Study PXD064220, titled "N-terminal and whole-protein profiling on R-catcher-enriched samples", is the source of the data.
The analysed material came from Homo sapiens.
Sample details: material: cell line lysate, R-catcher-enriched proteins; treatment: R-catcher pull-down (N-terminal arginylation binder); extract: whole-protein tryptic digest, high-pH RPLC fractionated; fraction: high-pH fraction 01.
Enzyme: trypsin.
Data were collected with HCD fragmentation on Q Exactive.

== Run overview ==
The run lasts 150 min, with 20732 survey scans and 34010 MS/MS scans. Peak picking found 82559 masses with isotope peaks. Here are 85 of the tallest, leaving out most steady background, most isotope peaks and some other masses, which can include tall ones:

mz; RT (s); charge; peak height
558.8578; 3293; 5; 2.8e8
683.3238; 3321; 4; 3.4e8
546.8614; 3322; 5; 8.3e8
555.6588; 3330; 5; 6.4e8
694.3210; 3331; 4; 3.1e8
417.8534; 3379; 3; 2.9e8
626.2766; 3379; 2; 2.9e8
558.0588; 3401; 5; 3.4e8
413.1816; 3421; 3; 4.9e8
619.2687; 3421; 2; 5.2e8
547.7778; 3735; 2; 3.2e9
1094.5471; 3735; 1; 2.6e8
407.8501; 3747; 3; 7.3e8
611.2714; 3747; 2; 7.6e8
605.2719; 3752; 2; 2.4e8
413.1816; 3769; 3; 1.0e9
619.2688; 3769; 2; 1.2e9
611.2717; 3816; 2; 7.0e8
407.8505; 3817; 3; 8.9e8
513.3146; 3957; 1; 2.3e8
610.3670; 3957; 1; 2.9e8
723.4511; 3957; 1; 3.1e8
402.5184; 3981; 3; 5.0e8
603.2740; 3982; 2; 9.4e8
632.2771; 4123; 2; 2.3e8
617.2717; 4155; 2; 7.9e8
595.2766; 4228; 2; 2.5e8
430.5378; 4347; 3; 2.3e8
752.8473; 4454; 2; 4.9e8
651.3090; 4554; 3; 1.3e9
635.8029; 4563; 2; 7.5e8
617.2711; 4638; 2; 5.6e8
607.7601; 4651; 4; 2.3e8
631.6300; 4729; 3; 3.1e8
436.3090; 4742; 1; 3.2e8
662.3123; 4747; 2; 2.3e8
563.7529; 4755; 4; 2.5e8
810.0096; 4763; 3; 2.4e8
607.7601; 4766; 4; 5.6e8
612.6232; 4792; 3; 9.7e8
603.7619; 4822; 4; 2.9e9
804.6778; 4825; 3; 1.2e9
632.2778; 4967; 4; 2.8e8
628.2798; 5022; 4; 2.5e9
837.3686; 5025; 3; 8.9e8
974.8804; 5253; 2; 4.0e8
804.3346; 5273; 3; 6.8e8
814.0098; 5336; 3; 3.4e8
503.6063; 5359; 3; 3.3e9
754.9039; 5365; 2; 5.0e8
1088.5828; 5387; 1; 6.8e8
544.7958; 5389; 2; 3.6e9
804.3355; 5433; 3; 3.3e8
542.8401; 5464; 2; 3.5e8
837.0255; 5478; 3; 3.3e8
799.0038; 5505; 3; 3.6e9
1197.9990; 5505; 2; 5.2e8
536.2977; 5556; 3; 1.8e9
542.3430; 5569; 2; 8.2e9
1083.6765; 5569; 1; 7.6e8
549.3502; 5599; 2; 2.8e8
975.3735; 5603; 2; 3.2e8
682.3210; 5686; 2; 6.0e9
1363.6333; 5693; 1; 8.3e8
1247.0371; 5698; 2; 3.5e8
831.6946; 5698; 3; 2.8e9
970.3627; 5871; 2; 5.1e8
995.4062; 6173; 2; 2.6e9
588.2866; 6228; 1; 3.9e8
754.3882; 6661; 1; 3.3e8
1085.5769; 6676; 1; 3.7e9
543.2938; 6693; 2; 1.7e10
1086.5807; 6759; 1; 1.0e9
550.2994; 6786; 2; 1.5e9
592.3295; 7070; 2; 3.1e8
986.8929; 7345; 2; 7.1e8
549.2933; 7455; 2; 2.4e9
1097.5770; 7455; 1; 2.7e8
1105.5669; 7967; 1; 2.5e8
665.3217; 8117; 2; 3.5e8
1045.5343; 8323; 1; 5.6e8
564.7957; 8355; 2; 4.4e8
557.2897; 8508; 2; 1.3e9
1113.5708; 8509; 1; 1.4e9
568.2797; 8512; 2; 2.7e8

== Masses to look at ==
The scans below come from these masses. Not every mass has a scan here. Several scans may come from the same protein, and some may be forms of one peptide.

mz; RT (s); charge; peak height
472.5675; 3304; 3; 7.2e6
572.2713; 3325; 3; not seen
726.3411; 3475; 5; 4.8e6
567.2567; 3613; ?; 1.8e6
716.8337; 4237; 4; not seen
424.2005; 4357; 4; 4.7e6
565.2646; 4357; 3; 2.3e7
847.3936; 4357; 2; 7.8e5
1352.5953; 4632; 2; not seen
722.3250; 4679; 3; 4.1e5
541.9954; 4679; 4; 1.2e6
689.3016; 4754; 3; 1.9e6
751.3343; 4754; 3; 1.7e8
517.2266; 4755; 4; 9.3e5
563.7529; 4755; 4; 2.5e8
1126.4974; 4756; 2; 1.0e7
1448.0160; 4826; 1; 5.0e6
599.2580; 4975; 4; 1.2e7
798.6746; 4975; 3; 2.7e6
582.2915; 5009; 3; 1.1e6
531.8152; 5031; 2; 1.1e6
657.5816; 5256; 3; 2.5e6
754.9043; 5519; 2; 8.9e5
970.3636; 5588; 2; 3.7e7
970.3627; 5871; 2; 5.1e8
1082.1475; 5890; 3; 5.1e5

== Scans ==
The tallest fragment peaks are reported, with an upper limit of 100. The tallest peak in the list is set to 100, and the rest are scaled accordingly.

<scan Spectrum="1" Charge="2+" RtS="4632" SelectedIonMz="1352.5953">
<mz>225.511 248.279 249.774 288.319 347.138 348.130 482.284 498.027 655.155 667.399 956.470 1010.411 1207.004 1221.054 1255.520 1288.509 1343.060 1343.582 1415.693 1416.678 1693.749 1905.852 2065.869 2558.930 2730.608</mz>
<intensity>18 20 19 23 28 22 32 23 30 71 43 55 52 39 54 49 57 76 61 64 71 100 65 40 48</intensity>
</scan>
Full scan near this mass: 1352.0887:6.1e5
Likeliest peptide: YKC[Carbamidomethyl]SVC[Carbamidomethyl]PDYDLC[Carbamidomethyl]SVC[Carbamidomethyl]EGKGLHR as its M+1 isotope (highly likely)
Peaks accounted for: C[Carbamidomethyl]SV internal = 347.138, y(4)+ = 482.284, y(6)+ = 667.399, y(8)+ = 956.470, b(8)+ = 1010.411, b(10)+ = 1288.509, precursor-NH3++ = 1343.582, y(12)+ = 1415.693, y(14)+ = 1693.749, y(16)+ = 1905.852, y(17)+ = 2065.869

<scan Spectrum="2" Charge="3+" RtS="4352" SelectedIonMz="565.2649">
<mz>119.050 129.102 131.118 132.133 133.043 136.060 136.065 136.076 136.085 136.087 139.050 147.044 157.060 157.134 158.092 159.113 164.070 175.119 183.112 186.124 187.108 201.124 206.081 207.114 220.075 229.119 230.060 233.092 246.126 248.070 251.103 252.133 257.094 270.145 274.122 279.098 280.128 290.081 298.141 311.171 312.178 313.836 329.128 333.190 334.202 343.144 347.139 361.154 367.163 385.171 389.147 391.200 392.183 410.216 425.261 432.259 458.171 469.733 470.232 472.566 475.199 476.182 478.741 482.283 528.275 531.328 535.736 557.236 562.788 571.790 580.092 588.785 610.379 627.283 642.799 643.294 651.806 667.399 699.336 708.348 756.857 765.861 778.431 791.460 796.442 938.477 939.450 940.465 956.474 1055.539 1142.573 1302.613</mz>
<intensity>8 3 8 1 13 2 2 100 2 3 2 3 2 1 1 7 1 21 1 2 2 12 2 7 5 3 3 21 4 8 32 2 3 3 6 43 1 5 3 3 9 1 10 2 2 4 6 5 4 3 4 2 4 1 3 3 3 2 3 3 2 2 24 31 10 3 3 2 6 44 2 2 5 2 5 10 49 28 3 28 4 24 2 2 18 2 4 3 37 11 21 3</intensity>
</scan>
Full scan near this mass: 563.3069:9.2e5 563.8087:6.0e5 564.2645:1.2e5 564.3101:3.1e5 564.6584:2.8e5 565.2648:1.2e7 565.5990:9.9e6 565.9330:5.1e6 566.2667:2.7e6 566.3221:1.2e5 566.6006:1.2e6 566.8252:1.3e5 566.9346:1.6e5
Likeliest peptide: YDLC[Carbamidomethyl]SVC[Carbamidomethyl]EGKGLHR (almost certain)
Peaks accounted for: imm. C(cam) = 133.043, imm. Y = 136.076, y(1)-NH3+ = 158.092, SV-CO internal = 159.113, y(1)+ = 175.119, GK internal = 186.124, SV internal = 187.108, DL-CO internal = 201.124, C[Carbamidomethyl]S-CO internal = 220.075, DL internal = 229.119, C[Carbamidomethyl]S-H2O internal = 230.060, LC[Carbamidomethyl]-CO internal = 246.126, C[Carbamidomethyl]S internal = 248.070, a(2)+ = 251.103, LC[Carbamidomethyl] internal = 274.122, b(2)+ = 279.098, C[Carbamidomethyl]E internal = 290.081, y(2)+ = 312.178, C[Carbamidomethyl]SV-H2O internal = 329.128, y(6)++ = 334.202, LC[Carbamidomethyl]S-H2O internal = 343.144, C[Carbamidomethyl]SV internal = 347.139, LC[Carbamidomethyl]S internal = 361.154, DLC[Carbamidomethyl] internal = 389.147, b(3)+ = 392.183, y(3)+ = 425.261, y(8)-H2O++ = 469.733, y(8)-NH3++ = 470.232, y(12)+++ = 472.566, C[Carbamidomethyl]EGK internal = 475.199, DLC[Carbamidomethyl]S internal = 476.182, y(8)++ = 478.741, y(4)+ = 482.283, y(9)++ = 528.275, y(10)-H2O++ = 562.788, y(10)++ = 571.790, y(5)+ = 610.379, y(11)-H2O++ = 642.799, y(11)-NH3++ = 643.294, y(11)++ = 651.806, y(6)+ = 667.399, y(12)-H2O++ = 699.336, y(12)++ = 708.348, y(13)-H2O++ = 756.857, y(13)++ = 765.861, y(7)-H2O+ = 778.431, y(7)+ = 796.442, y(8)-NH3+ = 939.450, y(8)+ = 956.474, y(9)+ = 1055.539, y(10)+ = 1142.573, y(11)+ = 1302.613

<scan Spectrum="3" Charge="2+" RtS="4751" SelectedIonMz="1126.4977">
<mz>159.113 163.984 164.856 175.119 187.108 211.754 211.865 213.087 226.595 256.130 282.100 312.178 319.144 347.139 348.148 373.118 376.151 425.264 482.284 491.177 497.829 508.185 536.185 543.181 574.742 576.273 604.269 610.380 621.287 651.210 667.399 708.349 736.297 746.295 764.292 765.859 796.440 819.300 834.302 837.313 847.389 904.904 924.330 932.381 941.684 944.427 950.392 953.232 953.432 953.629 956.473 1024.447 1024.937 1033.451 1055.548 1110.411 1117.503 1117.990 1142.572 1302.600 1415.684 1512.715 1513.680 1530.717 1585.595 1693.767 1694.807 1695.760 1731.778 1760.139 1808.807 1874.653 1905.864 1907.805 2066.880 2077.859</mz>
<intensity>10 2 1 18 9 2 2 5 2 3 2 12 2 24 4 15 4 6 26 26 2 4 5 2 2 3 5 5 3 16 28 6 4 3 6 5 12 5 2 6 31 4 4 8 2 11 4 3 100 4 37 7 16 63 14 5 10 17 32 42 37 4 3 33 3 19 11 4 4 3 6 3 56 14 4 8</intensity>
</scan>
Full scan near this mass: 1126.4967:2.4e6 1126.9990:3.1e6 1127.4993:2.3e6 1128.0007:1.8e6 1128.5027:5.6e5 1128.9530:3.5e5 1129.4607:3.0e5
Compared with scan 2, the neutral mass is about 558.21 Da heavier. Recurring here: scan 2's y(6)+, y(7)+, y(8)+, y(9)+, y(10)+, y(11)+, y(12)++ and y(13)++. Moved by the same mass: scan 2's b(2)+ to 837.313 (b(7)+ here), b(3)+ to 950.392 (b(8)+ here).
Likeliest peptide: SVC[Carbamidomethyl]PDYDLC[Carbamidomethyl]SVC[Carbamidomethyl]EGKGLHR (almost certain)
Peaks accounted for: a(2)+ = 159.113, y(1)+ = 175.119, b(2)+ = 187.108, PD internal = 213.087, y(2)+ = 312.178, a(3)+ = 319.144, b(3)+ = 347.139, C[Carbamidomethyl]PD internal = 373.118, PDY internal = 376.151, y(3)+ = 425.264, y(4)+ = 482.284, PDYD internal = 491.177, y(5)+ = 610.380, y(6)+ = 667.399, y(12)++ = 708.349, PDYDLC[Carbamidomethyl] internal = 764.292, y(13)++ = 765.859, y(7)+ = 796.440, b(7)-H2O+ = 819.300, b(7)+ = 837.313, y(14)++ = 847.389, y(15)++ = 904.904, b(8)-H2O+ = 932.381, y(16)-H2O++ = 944.427, b(8)+ = 950.392, y(16)++ = 953.432, y(8)+ = 956.473, y(17)-H2O++ = 1024.447, y(17)-NH3++ = 1024.937, y(17)++ = 1033.451, y(9)+ = 1055.548, b(9)+ = 1110.411, precursor-H2O++ = 1117.503, precursor-NH3++ = 1117.990, y(10)+ = 1142.572, y(11)+ = 1302.600, y(12)+ = 1415.684, y(13)-H2O+ = 1512.715, y(13)-NH3+ = 1513.680, y(13)+ = 1530.717, b(13)+ = 1585.595, y(14)+ = 1693.767, y(15)+ = 1808.807, y(16)+ = 1905.864, b(18)+ = 2077.859

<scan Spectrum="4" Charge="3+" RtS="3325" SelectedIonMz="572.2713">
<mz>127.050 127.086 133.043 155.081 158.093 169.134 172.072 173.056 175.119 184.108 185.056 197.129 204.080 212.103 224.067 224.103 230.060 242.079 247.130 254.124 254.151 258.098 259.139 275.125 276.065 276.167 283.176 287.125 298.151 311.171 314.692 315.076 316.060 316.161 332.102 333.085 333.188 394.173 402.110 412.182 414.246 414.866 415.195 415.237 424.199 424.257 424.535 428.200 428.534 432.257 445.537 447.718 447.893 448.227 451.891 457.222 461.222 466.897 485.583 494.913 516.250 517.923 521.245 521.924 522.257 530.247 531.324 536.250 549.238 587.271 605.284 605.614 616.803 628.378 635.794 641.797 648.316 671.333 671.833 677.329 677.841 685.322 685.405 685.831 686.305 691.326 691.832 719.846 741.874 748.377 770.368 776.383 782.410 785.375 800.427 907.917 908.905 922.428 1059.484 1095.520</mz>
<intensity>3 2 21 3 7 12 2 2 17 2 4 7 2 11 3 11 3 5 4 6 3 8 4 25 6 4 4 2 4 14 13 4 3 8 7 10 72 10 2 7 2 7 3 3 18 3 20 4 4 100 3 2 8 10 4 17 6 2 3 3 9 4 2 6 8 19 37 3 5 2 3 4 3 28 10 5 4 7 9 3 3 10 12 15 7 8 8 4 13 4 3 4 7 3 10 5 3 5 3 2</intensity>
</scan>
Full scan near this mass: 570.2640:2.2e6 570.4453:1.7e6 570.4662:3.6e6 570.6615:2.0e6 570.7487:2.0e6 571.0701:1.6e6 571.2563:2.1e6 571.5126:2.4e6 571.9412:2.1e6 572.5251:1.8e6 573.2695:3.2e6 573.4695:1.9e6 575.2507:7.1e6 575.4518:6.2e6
Likeliest peptide: PNVIC[Carbamidomethyl]DGC[Carbamidomethyl]NGPVVGTR (almost certain)
Peaks accounted for: GP-CO internal = 127.086, imm. C(cam) = 133.043, GP internal = 155.081, y(1)-NH3+ = 158.093, PV-CO internal = 169.134, NG internal = 172.072, DG internal = 173.056, y(1)+ = 175.119, a(2)+ = 184.108, PV internal = 197.129, b(2)+ = 212.103, GPV internal = 254.151, y(2)-NH3+ = 259.139, C[Carbamidomethyl]D internal = 276.065, y(2)+ = 276.167, a(3)+ = 283.176, b(3)+ = 311.171, y(6)++ = 314.692, y(3)-NH3+ = 316.161, GC[Carbamidomethyl]N internal = 332.102, C[Carbamidomethyl]DG internal = 333.085, y(3)+ = 333.188, y(4)-H2O+ = 414.246, b(4)+ = 424.257, y(4)+ = 432.257, y(5)+ = 531.324, y(6)+ = 628.378, y(7)+ = 685.405, y(8)-NH3+ = 782.410

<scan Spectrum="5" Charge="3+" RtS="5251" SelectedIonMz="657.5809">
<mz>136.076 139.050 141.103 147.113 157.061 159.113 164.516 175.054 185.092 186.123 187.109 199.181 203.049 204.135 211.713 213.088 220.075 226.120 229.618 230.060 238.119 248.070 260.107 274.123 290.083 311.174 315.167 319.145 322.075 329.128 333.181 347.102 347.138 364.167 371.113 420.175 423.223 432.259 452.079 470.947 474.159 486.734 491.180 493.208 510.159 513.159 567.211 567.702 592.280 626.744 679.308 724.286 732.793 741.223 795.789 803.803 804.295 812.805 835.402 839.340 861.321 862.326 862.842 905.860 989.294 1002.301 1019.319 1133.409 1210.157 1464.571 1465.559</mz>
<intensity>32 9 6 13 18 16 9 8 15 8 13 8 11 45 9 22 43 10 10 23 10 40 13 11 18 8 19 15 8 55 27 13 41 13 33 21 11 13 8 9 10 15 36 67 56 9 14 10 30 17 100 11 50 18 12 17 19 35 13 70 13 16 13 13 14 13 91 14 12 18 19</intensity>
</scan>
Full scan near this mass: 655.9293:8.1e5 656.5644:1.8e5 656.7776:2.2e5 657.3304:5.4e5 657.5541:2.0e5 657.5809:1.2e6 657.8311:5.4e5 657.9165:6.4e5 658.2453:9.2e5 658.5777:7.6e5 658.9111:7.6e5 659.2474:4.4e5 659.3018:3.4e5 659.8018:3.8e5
Likeliest peptide: C[Carbamidomethyl]SVC[Carbamidomethyl]PDYDLC[Carbamidomethyl]SVC[Carbamidomethyl]EGK plus a sodium ion in place of a proton (+21.982 Da), site not determined (highly likely)
Peaks accounted for: imm. Y = 136.076, y(1)+ = 147.113, y(2)-H2O+ = 186.123, y(2)-NH3+ = 187.109, y(2)+ = 204.135, a(2)+ = 220.075, b(2)-H2O+ = 230.060, b(2)+ = 248.070, VC[Carbamidomethyl] internal = 260.107, LC[Carbamidomethyl] internal = 274.123, C[Carbamidomethyl]E internal = 290.083, y(3)-H2O+ = 315.167, a(3)+ = 319.145, b(3)-H2O+ = 329.128, y(3)+ = 333.181, C[Carbamidomethyl]EG internal = 347.102, b(3)+ = 347.138, y(7)++ = 420.175, y(4)+ = 493.208, PD[Cation:Na]YD internal = 513.159, y(5)+ = 592.280, y(6)+ = 679.308, y(12)-NH3++ = 724.286, y(12)++ = 732.793, b(6)+ = 741.223, y(13)-H2O++ = 803.803, y(13)-NH3++ = 804.295, y(13)++ = 812.805, y(7)+ = 839.340, y(14)++ = 862.326, y(15)++ = 905.860, b(8)+ = 1019.319, y(12)+ = 1464.571

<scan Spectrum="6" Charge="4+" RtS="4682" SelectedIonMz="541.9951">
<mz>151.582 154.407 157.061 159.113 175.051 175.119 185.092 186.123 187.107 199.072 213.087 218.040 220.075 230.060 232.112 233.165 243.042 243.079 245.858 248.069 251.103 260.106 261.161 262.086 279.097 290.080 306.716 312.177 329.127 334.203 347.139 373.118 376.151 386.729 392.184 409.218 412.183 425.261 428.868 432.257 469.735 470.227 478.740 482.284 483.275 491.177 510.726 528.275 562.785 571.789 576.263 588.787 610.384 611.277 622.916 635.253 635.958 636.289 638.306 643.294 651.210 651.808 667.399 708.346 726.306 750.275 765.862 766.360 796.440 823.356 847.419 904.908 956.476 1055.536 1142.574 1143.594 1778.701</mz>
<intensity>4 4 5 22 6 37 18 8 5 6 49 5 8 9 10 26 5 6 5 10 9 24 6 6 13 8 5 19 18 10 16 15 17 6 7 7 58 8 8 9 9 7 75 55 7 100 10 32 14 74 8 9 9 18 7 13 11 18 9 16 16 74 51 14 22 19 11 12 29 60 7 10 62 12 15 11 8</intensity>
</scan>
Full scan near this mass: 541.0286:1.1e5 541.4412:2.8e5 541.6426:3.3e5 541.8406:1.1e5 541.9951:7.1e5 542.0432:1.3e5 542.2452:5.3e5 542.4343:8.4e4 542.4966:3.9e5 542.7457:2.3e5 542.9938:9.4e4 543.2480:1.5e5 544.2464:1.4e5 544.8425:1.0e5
Compared with scan 3, this peptide measures about 87.03 Da lighter. Shared peaks include scan 3's y(6)+, y(7)+, y(8)+, y(9)+, y(10)+, y(12)++, y(13)++ and y(15)++. Moved by the same mass: that scan's b(3)+ to 260.106 (b(2)+ here), b(7)+ to 750.275 (b(6)+ here).
Likeliest peptide: VC[Carbamidomethyl]PDYDLC[Carbamidomethyl]SVC[Carbamidomethyl]EGKGLHR (almost certain)
Peaks accounted for: SV-CO internal = 159.113, y(1)+ = 175.119, PD-CO internal = 185.092, GK internal = 186.123, SV internal = 187.107, PD internal = 213.087, C[Carbamidomethyl]S-CO internal = 220.075, C[Carbamidomethyl]S-H2O internal = 230.060, a(2)+ = 232.112, C[Carbamidomethyl]S internal = 248.069, DY-CO internal = 251.103, b(2)+ = 260.106, C[Carbamidomethyl]E-CO internal = 262.086, DY internal = 279.097, C[Carbamidomethyl]E internal = 290.080, y(2)+ = 312.177, C[Carbamidomethyl]SV-H2O internal = 329.127, y(6)++ = 334.203, C[Carbamidomethyl]SV internal = 347.139, C[Carbamidomethyl]PD internal = 373.118, PDY internal = 376.151, YDL internal = 392.184, y(3)+ = 425.261, y(8)-H2O++ = 469.735, y(8)-NH3++ = 470.227, y(8)++ = 478.740, y(4)+ = 482.284, PDYD internal = 491.177, y(9)++ = 528.275, y(10)-H2O++ = 562.785, y(10)++ = 571.789, y(5)+ = 610.384, b(5)+ = 635.253, y(16)+++ = 635.958, y(16)+++ M+1 = 636.289, y(11)-NH3++ = 643.294, y(11)++ = 651.808, y(6)+ = 667.399, y(12)++ = 708.346, b(6)+ = 750.275, y(13)++ = 765.862, y(13)++ M+1 = 766.360, y(7)+ = 796.440, y(15)++ = 904.908, y(8)+ = 956.476, y(9)+ = 1055.536, y(10)+ = 1142.574

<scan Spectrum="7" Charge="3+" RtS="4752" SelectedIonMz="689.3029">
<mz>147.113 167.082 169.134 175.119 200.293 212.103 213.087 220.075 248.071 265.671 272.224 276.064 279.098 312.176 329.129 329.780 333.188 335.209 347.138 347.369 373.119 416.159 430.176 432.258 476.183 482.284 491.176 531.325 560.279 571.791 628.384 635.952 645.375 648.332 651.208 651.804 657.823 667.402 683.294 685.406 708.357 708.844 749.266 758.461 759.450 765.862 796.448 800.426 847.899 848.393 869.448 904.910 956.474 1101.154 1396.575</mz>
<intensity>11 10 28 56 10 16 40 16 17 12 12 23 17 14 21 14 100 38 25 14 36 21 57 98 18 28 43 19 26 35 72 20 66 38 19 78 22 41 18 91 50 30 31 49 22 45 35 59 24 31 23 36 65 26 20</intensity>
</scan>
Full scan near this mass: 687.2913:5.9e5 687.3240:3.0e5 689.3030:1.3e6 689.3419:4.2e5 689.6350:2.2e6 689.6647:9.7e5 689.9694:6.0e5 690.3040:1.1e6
Against scan 6, this peptide measures about 99.06 Da lighter. Shared peaks include that scan's y(6)+, y(7)+, y(8)+, y(10)++, y(11)++, y(12)++, y(13)++ and y(15)++. Moved by the same mass: that scan's b(6)+ to 651.208 (b(5)+ here).
Likeliest peptide: C[Carbamidomethyl]PDYDLC[Carbamidomethyl]SVC[Carbamidomethyl]EGKGLHR (almost certain)
Peaks accounted for: y(1)+ = 175.119, y(2)+ = 312.176, C[Carbamidomethyl]SV-H2O internal = 329.129, C[Carbamidomethyl]SV internal = 347.138, b(3)+ = 373.119, DLC[Carbamidomethyl]S internal = 476.183, y(4)+ = 482.284, PDYD internal = 491.176, y(10)++ = 571.791, b(5)+ = 651.208, y(11)++ = 651.804, y(6)+ = 667.402, precursor-H2O+++ = 683.294, y(12)++ = 708.357, y(13)++ = 765.862, y(7)+ = 796.448, y(15)++ = 904.910, y(8)+ = 956.474

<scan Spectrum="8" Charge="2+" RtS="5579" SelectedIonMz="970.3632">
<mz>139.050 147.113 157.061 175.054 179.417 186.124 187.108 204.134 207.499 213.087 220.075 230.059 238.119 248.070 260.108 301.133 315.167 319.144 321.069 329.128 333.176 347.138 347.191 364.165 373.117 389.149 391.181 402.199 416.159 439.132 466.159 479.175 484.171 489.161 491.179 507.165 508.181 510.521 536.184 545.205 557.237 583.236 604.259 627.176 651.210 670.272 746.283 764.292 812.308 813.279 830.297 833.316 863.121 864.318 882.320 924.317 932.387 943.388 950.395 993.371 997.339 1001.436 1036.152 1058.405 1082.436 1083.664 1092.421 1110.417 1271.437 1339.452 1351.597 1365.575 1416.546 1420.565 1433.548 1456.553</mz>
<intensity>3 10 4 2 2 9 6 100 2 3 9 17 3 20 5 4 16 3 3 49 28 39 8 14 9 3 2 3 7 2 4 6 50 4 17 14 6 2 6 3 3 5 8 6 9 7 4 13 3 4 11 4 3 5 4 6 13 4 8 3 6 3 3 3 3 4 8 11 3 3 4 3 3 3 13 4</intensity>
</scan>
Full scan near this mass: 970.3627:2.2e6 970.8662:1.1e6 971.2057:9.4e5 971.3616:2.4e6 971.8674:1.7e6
Against scan 5, this peptide measures about 31.01 Da lighter. The peaks in common include scan 5's b(2)+, b(3)+, y(1)+, y(2)+ and y(3)+. Moved by the same mass: that scan's y(12)+ to 1433.548.
Likeliest peptide: C[Carbamidomethyl]SVC[Carbamidomethyl]PDYDLC[Carbamidomethyl]SVC[Trioxidation]EGK (highly likely)
Peaks accounted for: y(1)+ = 147.113, y(2)-H2O+ = 186.124, y(2)-NH3+ = 187.108, y(2)+ = 204.134, PD internal = 213.087, a(2)+ = 220.075, b(2)-H2O+ = 230.059, b(2)+ = 248.070, VC[Carbamidomethyl] internal = 260.108, y(3)-H2O+ = 315.167, a(3)+ = 319.144, b(3)-H2O+ = 329.128, y(3)+ = 333.176, b(3)+ = 347.138, C[Carbamidomethyl]PD internal = 373.117, DLC[Carbamidomethyl] internal = 389.149, y(4)-H2O+ = 466.159, a(4)+ = 479.175, y(4)+ = 484.171, b(4)-H2O+ = 489.161, PDYD internal = 491.179, b(4)+ = 507.165, C[Carbamidomethyl]PDY internal = 536.184, y(5)+ = 583.236, PDYDL internal = 604.259, y(6)+ = 670.272, PDYDLC[Carbamidomethyl] internal = 764.292, y(7)-NH3+ = 813.279, y(7)+ = 830.297, b(7)+ = 882.320, y(8)+ = 943.388, b(8)+ = 997.339, y(9)+ = 1058.405, b(9)-H2O+ = 1092.421, b(9)+ = 1110.417, y(12)-NH3+ = 1416.546, y(12)+ = 1433.548, b(12)+ = 1456.553

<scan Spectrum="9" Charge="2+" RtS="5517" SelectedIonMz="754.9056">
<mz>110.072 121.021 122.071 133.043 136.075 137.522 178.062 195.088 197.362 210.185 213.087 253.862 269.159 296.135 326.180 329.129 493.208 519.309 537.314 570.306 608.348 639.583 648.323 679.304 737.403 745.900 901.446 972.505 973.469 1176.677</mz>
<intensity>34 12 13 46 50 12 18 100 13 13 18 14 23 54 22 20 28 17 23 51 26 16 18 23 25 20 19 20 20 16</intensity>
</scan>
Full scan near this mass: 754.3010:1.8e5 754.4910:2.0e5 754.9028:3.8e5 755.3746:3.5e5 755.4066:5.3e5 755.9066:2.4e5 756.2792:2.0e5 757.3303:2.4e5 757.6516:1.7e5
Likeliest peptide: GHTKLAFPSPFGHL (almost certain)
Peaks accounted for: imm. H = 110.072, b(2)+ = 195.088, y(2)+ = 269.159, b(3)+ = 296.135, y(3)+ = 326.180, b(5)-H2O+ = 519.309, b(5)+ = 537.314, y(5)+ = 570.306, b(6)+ = 608.348, b(7)-H2O+ = 737.403, precursor-H2O++ = 745.900, y(8)+ = 901.446, y(9)+ = 972.505

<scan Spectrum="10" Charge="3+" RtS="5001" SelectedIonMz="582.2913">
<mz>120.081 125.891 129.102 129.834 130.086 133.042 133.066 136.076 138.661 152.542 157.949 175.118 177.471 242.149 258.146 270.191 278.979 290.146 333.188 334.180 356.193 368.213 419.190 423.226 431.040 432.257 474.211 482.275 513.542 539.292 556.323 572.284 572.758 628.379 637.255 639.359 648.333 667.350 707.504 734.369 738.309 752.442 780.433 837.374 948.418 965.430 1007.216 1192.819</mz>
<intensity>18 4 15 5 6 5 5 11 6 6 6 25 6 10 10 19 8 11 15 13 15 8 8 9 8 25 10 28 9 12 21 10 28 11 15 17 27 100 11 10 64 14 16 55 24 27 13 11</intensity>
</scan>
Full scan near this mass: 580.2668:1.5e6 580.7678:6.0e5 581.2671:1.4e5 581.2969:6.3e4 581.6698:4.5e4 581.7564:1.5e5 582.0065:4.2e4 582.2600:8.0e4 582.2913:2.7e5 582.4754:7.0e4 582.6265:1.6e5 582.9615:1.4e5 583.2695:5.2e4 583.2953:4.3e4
Likeliest peptide: RLPDGQLQVTWEDST (almost certain)
Peaks accounted for: b(3)-H2O++ = 175.118, b(2)+ = 270.191, b(6)++ = 334.180, b(4)+ = 482.275, b(5)+ = 539.292, y(5)+ = 637.255, a(6)+ = 639.359, b(6)+ = 667.350, a(7)+ = 752.442, b(7)+ = 780.433, y(7)+ = 837.374, y(8)+ = 965.430

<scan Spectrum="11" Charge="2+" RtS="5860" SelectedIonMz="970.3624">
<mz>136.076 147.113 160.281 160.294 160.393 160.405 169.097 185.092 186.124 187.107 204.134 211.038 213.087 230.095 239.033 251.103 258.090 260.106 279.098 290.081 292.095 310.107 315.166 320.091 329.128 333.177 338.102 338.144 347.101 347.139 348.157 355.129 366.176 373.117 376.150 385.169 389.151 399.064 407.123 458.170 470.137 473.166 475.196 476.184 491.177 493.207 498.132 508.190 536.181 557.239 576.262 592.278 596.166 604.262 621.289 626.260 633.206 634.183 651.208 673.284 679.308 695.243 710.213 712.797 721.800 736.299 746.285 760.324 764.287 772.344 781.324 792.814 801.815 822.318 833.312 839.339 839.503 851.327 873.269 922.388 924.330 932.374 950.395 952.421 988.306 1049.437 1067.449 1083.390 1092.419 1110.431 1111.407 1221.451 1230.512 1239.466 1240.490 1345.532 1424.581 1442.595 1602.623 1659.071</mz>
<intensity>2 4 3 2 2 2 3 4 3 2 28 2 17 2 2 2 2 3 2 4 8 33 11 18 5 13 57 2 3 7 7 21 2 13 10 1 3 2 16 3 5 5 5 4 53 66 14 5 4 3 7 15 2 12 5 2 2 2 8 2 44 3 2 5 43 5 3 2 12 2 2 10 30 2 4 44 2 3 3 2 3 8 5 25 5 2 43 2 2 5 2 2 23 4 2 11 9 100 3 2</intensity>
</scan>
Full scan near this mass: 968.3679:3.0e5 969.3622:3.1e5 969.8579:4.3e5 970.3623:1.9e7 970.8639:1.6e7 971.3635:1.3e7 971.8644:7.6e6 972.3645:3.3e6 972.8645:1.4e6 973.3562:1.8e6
The same precursor as scan 8, but 5 min later. A modification may sit on another residue here, which would move the fragments between the two sites. Recurring here: scan 8's y(1)+, y(2)+ and y(3)+.
Likeliest peptide: C[Trioxidation]SVC[Carbamidomethyl]PDYDLC[Carbamidomethyl]SVC[Carbamidomethyl]EGK (highly likely)
Peaks accounted for: imm. Y = 136.076, y(1)+ = 147.113, PD-CO internal = 185.092, y(2)-H2O+ = 186.124, y(2)-NH3+ = 187.107, y(2)+ = 204.134, a(2)+ = 211.038, PD internal = 213.087, C[Carbamidomethyl]P-CO internal = 230.095, b(2)+ = 239.033, DY-CO internal = 251.103, C[Carbamidomethyl]P internal = 258.090, VC[Carbamidomethyl] internal = 260.106, DY internal = 279.098, C[Carbamidomethyl]E internal = 290.081, a(3)+ = 310.107, y(3)-H2O+ = 315.166, b(3)-H2O+ = 320.091, SVC[Carbamidomethyl]-H2O internal = 329.128, y(3)+ = 333.177, b(3)+ = 338.102, C[Carbamidomethyl]EG internal = 347.101, SVC[Carbamidomethyl] internal = 347.139, C[Carbamidomethyl]PD internal = 373.117, PDY internal = 376.150, DLC[Carbamidomethyl] internal = 389.151, a(4)+ = 470.137, y(4)-H2O+ = 475.196, y(4)-NH3+ = 476.184, PDYD internal = 491.177, y(4)+ = 493.207, b(4)+ = 498.132, C[Carbamidomethyl]PDY internal = 536.181, y(5)+ = 592.278, PDYDL internal = 604.262, y(6)+ = 679.308, b(6)+ = 710.213, y(12)-H2O++ = 712.797, y(12)++ = 721.800, PDYDLC[Carbamidomethyl] internal = 764.287, y(13)-H2O++ = 792.814, y(13)++ = 801.815, y(7)-NH3+ = 822.318, y(7)+ = 839.339, b(7)+ = 873.269, y(8)+ = 952.421, b(8)+ = 988.306, y(9)-H2O+ = 1049.437, y(9)+ = 1067.449, y(10)+ = 1230.512, y(11)+ = 1345.532, y(12)-H2O+ = 1424.581, y(12)+ = 1442.595, y(13)+ = 1602.623

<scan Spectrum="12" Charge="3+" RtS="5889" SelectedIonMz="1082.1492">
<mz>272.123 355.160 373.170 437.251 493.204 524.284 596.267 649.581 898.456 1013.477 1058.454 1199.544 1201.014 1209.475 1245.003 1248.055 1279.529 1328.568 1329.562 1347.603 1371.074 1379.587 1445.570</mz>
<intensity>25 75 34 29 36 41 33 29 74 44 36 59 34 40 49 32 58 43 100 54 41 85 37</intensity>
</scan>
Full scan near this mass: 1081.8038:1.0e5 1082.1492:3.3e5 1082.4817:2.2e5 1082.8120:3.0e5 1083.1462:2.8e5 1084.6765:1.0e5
Likeliest peptide: VGDTITVAAWNHSASM[Oxidation]EEEGEDC[Carbamidomethyl]TLSVYR as its M+1 isotope (more likely than not); else VGDTITVAAW[Oxidation]NHSASMEEEGEDC[Carbamidomethyl]TLSVYR as its M+1 isotope (less likely)
Peaks accounted for (top candidate): b(3)+ = 272.123, b(4)-H2O+ = 355.160, b(4)+ = 373.170, y(3)+ = 437.251, y(4)+ = 524.284, y(7)+ = 898.456, y(8)+ = 1013.477, y(18)++ = 1058.454, y(10)+ = 1199.544, b(23)-NH3++ = 1245.003, y(22)++ = 1279.529, y(11)+ = 1328.568, y(11)+ M+1 = 1329.562, y(24)-NH3++ = 1371.074, y(24)++ = 1379.587

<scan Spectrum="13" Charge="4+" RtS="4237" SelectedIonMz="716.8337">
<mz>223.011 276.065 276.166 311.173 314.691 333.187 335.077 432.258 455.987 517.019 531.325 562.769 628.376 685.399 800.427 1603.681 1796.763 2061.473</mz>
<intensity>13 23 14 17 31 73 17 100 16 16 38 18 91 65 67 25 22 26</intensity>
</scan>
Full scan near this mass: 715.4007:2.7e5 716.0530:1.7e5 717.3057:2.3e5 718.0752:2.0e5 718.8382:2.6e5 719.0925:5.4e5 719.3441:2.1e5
Relative to scan 4, the neutral mass is about 1149.51 Da heavier. The peaks in common include scan 4's y(2)+, y(3)+, y(4)+, y(5)+, y(6)+, y(6)++ and y(7)+.
Likeliest peptide: AQEAPRNM[Oxidation]VHPNVIC[Carbamidomethyl]DGC[Carbamidomethyl]NGPVVGTR (about even)
Peaks accounted for: C[Carbamidomethyl]D internal = 276.065, y(2)+ = 276.166, PNV internal = 311.173, y(6)++ = 314.691, y(3)+ = 333.187, y(4)+ = 432.258, y(5)+ = 531.325, y(6)+ = 628.376, y(7)+ = 685.399

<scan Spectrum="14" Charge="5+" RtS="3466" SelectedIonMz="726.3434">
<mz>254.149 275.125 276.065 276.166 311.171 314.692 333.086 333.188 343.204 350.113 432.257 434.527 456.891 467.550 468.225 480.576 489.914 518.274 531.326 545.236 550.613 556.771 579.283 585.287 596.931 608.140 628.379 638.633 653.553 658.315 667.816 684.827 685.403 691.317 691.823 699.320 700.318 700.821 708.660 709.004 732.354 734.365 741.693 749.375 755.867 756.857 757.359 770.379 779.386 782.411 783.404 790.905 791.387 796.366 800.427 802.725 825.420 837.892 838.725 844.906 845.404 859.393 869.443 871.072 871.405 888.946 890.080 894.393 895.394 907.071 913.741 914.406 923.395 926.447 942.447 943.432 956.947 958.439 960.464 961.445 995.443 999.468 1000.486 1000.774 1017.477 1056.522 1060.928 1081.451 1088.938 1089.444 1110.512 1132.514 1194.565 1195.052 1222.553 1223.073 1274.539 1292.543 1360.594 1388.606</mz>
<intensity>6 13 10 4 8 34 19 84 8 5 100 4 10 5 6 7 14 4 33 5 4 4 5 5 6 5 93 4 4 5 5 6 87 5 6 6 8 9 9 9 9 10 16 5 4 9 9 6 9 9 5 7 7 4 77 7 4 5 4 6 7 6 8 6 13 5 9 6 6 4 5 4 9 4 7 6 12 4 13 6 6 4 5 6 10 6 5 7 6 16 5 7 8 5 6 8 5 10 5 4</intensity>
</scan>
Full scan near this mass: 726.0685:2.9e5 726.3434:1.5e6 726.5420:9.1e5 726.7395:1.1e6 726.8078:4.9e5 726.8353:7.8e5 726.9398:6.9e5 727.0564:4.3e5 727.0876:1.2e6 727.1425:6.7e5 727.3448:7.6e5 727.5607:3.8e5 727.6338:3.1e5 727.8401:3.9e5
Relative to scan 4, this peptide measures about 1912.89 Da heavier. Shared peaks include that scan's y(2)+, y(3)+, y(4)+, y(5)+, y(6)+, y(6)++ and y(7)+.
Likeliest peptide: DHRPPC[Carbamidomethyl]AQEAPRNM[Oxidation]VHPNVIC[Carbamidomethyl]DGC[Carbamidomethyl]N[Deamidated]GPVVGTR (highly likely)
Peaks accounted for: GPV internal = 254.149, C[Carbamidomethyl]D internal = 276.065, y(2)+ = 276.166, PNV internal = 311.171, y(6)++ = 314.692, C[Carbamidomethyl]DG internal = 333.086, y(3)+ = 333.188, y(7)++ = 343.204, y(4)+ = 432.257, y(5)+ = 531.326, b(5)-H2O+ = 585.287, y(6)+ = 628.379, y(7)+ = 685.403, b(12)-H2O++ = 699.320, y(19)+++ = 700.318, b(18)+++ = 708.660, b(19)+++ = 741.693, b(20)+++ = 779.386, y(8)-H2O+ = 782.411, y(8)-NH3+ = 783.404, y(8)+ = 800.427, b(22)+++ = 871.072, b(22)+++ M+1 = 871.405, b(23)+++ = 890.080, y(9)-H2O+ = 942.447, y(9)-NH3+ = 943.432, b(16)++ = 956.947, y(9)+ = 960.464, y(10)-H2O+ = 999.468, b(26)+++ = 1000.774, y(10)+ = 1017.477, y(11)+ = 1132.514, y(12)-H2O+ = 1274.539, y(12)+ = 1292.543, y(13)-NH3+ = 1388.606

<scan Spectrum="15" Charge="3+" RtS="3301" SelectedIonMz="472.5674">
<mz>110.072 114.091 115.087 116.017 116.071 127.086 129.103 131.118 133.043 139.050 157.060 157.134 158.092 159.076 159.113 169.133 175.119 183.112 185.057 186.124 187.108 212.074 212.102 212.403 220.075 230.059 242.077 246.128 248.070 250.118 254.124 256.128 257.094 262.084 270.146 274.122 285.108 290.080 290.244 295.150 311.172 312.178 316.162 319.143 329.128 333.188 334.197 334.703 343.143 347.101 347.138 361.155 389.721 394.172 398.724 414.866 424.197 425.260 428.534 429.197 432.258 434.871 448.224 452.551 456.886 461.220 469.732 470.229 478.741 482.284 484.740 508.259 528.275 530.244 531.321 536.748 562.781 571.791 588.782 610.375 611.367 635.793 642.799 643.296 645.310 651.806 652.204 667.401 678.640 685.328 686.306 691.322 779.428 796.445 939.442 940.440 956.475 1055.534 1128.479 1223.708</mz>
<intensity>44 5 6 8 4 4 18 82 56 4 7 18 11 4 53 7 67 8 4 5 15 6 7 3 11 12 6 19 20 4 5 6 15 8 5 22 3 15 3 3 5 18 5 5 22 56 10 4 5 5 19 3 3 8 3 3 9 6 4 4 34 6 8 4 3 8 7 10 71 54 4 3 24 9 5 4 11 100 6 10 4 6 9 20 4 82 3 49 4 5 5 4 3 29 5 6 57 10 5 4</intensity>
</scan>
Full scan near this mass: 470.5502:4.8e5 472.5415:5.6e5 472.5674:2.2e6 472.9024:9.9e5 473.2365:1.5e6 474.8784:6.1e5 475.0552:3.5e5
Compared with scan 2, the neutral mass is about 278.09 Da lighter. The peaks in common include scan 2's y(6)+, y(7)+, y(8)+, y(8)++, y(9)+, y(9)++, y(10)++ and y(11)++.
Likeliest peptide: LC[Carbamidomethyl]SVC[Carbamidomethyl]EGKGLHR (almost certain)
Peaks accounted for: imm. H = 110.072, imm. C(cam) = 133.043, y(1)-NH3+ = 158.092, SV-CO internal = 159.113, y(1)+ = 175.119, GK internal = 186.124, SV internal = 187.108, C[Carbamidomethyl]S-CO internal = 220.075, C[Carbamidomethyl]S-H2O internal = 230.059, a(2)+ = 246.128, C[Carbamidomethyl]S internal = 248.070, C[Carbamidomethyl]E-CO internal = 262.084, b(2)+ = 274.122, C[Carbamidomethyl]E internal = 290.080, y(2)-NH3+ = 295.150, y(2)+ = 312.178, C[Carbamidomethyl]SV-H2O internal = 329.128, b(3)-H2O+ = 343.143, C[Carbamidomethyl]EG internal = 347.101, C[Carbamidomethyl]SV internal = 347.138, b(3)+ = 361.155, y(7)-H2O++ = 389.721, y(7)++ = 398.724, y(3)+ = 425.260, y(11)+++ = 434.871, y(8)-H2O++ = 469.732, y(8)-NH3++ = 470.229, y(8)++ = 478.741, y(4)+ = 482.284, y(9)++ = 528.275, y(10)-H2O++ = 562.781, y(10)++ = 571.791, y(5)+ = 610.375, y(11)-H2O++ = 642.799, y(11)-NH3++ = 643.296, y(11)++ = 651.806, y(6)+ = 667.401, y(7)+ = 796.445, y(8)-NH3+ = 939.442, y(8)+ = 956.475, y(9)+ = 1055.534

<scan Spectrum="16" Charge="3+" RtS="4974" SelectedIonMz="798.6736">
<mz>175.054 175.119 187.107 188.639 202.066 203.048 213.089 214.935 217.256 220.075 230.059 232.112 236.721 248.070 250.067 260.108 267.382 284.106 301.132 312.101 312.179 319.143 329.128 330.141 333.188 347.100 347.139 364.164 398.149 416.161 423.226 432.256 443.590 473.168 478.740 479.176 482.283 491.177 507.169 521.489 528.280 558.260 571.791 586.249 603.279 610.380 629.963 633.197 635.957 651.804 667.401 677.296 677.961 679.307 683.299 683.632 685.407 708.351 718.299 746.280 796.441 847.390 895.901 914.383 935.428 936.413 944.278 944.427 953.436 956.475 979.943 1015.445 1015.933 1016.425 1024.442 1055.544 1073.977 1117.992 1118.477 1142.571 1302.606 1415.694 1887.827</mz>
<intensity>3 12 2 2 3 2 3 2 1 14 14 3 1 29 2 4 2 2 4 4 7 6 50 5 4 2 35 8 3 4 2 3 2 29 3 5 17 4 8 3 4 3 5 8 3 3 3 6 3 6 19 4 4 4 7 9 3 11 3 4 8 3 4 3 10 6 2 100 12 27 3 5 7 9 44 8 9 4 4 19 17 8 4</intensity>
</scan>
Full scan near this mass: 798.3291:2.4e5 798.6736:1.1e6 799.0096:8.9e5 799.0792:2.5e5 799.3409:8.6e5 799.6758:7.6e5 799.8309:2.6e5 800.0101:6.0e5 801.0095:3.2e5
Compared with scan 3, this peptide measures about 142.02 Da heavier. Shared peaks include scan 3's y(7)+, y(8)+, y(9)+, y(10)+, y(11)+, y(12)+, y(12)++ and y(14)++. Moved by the same mass, divided by the ion's charge: scan 3's y(16)++ to 1024.442 (y(17)++ here).
Likeliest peptide: C[Carbamidomethyl]SVC[Carbamidomethyl]PD[Dehydrated]YDLC[Carbamidomethyl]SVC[Carbamidomethyl]EGKGLHR (highly likely); else C[Carbamidomethyl]SVC[Carbamidomethyl]PDYD[Dehydrated]LC[Carbamidomethyl]SVC[Carbamidomethyl]EGKGLHR (less likely)
Peaks accounted for (top candidate): y(1)+ = 175.119, SV internal = 187.107, a(2)+ = 220.075, b(2)-H2O+ = 230.059, VC[Carbamidomethyl]-CO internal = 232.112, b(2)+ = 248.070, VC[Carbamidomethyl] internal = 260.108, y(2)+ = 312.179, a(3)+ = 319.143, b(3)-H2O+ = 329.128, C[Carbamidomethyl]EG internal = 347.100, b(3)+ = 347.139, PD[Dehydrated]YD internal = 473.168, y(8)++ = 478.740, a(4)+ = 479.176, y(4)+ = 482.283, b(4)+ = 507.169, y(9)++ = 528.280, y(10)++ = 571.791, PD[Dehydrated]YDL internal = 586.249, y(5)+ = 610.380, y(11)++ = 651.804, y(6)+ = 667.401, y(17)+++ = 683.299, y(17)+++ M+1 = 683.632, y(12)++ = 708.351, PD[Dehydrated]YDLC[Carbamidomethyl] internal = 746.280, y(7)+ = 796.441, y(14)++ = 847.390, y(15)++ = 895.901, y(16)-H2O++ = 935.428, y(16)++ = 944.427, y(8)+ = 956.475, y(17)-H2O++ = 1015.445, y(17)-NH3++ = 1015.933, y(17)++ = 1024.442, y(9)+ = 1055.544, y(18)++ = 1073.977, y(10)+ = 1142.571, y(11)+ = 1302.606, y(12)+ = 1415.694

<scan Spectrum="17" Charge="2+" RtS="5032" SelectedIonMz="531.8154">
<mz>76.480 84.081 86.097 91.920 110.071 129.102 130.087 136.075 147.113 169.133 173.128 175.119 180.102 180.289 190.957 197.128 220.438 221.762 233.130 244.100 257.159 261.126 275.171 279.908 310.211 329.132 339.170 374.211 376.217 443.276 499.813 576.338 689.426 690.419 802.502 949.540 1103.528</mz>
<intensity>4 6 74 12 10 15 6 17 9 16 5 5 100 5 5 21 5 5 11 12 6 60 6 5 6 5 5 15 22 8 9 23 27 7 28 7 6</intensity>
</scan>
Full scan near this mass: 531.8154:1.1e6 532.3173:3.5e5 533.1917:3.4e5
Likeliest peptide: LM[Oxidation]ILTVTQK (almost certain)
Peaks accounted for: imm. K-NH3 = 84.081, imm. L/I = 86.097, y(1)-H2O+ = 129.102, y(1)-NH3+ = 130.087, y(1)+ = 147.113, b(2)-CH4SO+ = 197.128, a(2)+ = 233.130, y(2)-H2O+ = 257.159, b(2)+ = 261.126, y(2)+ = 275.171, b(3)-CH4SO+ = 310.211, b(3)+ = 374.211, y(3)+ = 376.217, precursor-CH4SO++ = 499.813, y(5)+ = 576.338, y(6)+ = 689.426, y(7)+ = 802.502, y(8)+ = 949.540

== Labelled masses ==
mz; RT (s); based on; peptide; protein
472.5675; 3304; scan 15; LC[Carbamidomethyl]SVC[Carbamidomethyl]EGKGLHR; SQSTM1
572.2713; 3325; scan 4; PNVIC[Carbamidomethyl]DGC[Carbamidomethyl]NGPVVGTR; SQSTM1
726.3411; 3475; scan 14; DHRPPC[Carbamidomethyl]AQEAPRNM[Oxidation]VHPNVIC[Carbamidomethyl]DGC[Carbamidomethyl]N[Deamidated]GPVVGTR; SQSTM1
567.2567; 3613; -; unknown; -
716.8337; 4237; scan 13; AQEAPRNM[Oxidation]VHPNVIC[Carbamidomethyl]DGC[Carbamidomethyl]NGPVVGTR (uncertain); SQSTM1, if the peptide is right
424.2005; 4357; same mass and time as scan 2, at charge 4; YDLC[Carbamidomethyl]SVC[Carbamidomethyl]EGKGLHR; SQSTM1
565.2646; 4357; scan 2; YDLC[Carbamidomethyl]SVC[Carbamidomethyl]EGKGLHR; SQSTM1
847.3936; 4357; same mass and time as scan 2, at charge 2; YDLC[Carbamidomethyl]SVC[Carbamidomethyl]EGKGLHR; SQSTM1
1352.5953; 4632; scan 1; YKC[Carbamidomethyl]SVC[Carbamidomethyl]PDYDLC[Carbamidomethyl]SVC[Carbamidomethyl]EGKGLHR as its M+1 isotope; SQSTM1
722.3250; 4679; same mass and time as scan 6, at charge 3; VC[Carbamidomethyl]PDYDLC[Carbamidomethyl]SVC[Carbamidomethyl]EGKGLHR; SQSTM1
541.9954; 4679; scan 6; VC[Carbamidomethyl]PDYDLC[Carbamidomethyl]SVC[Carbamidomethyl]EGKGLHR; SQSTM1
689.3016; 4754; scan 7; C[Carbamidomethyl]PDYDLC[Carbamidomethyl]SVC[Carbamidomethyl]EGKGLHR; SQSTM1
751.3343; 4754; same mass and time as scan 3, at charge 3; SVC[Carbamidomethyl]PDYDLC[Carbamidomethyl]SVC[Carbamidomethyl]EGKGLHR; SQSTM1
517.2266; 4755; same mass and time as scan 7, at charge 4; C[Carbamidomethyl]PDYDLC[Carbamidomethyl]SVC[Carbamidomethyl]EGKGLHR; SQSTM1
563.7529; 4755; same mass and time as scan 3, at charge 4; SVC[Carbamidomethyl]PDYDLC[Carbamidomethyl]SVC[Carbamidomethyl]EGKGLHR; SQSTM1
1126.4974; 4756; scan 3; SVC[Carbamidomethyl]PDYDLC[Carbamidomethyl]SVC[Carbamidomethyl]EGKGLHR; SQSTM1
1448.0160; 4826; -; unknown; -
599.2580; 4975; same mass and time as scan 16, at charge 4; C[Carbamidomethyl]SVC[Carbamidomethyl]PD[Dehydrated]YDLC[Carbamidomethyl]SVC[Carbamidomethyl]EGKGLHR (site uncertain); SQSTM1
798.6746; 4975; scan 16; C[Carbamidomethyl]SVC[Carbamidomethyl]PD[Dehydrated]YDLC[Carbamidomethyl]SVC[Carbamidomethyl]EGKGLHR (site uncertain); SQSTM1
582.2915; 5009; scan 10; RLPDGQLQVTWEDST; TXNRD2
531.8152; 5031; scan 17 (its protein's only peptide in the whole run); LM[Oxidation]ILTVTQK; MMADHC (rests on one peptide)
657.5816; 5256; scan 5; C[Carbamidomethyl]SVC[Carbamidomethyl]PDYDLC[Carbamidomethyl]SVC[Carbamidomethyl]EGK and a sodium ion in place of a proton (+21.982 Da), position not fixed by the fragments; SQSTM1
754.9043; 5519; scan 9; GHTKLAFPSPFGHL; SQSTM1
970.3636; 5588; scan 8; C[Carbamidomethyl]SVC[Carbamidomethyl]PDYDLC[Carbamidomethyl]SVC[Trioxidation]EGK; SQSTM1
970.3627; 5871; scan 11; C[Trioxidation]SVC[Carbamidomethyl]PDYDLC[Carbamidomethyl]SVC[Carbamidomethyl]EGK; SQSTM1
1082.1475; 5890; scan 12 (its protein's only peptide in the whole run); VGDTITVAAWNHSASM[Oxidation]EEEGEDC[Carbamidomethyl]TLSVYR as its M+1 isotope (site uncertain); LUZP1 (rests on one peptide)

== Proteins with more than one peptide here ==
- Scans 1, 2, 3, 4, 5, 6, 7, 8, 9, 11, 14, 15 and 16: 11 peptides of Sequestosome-1 (SQSTM1, Q13501). These scans cover residues 108-175 of its 440 residues. Scan 13 may belong here too.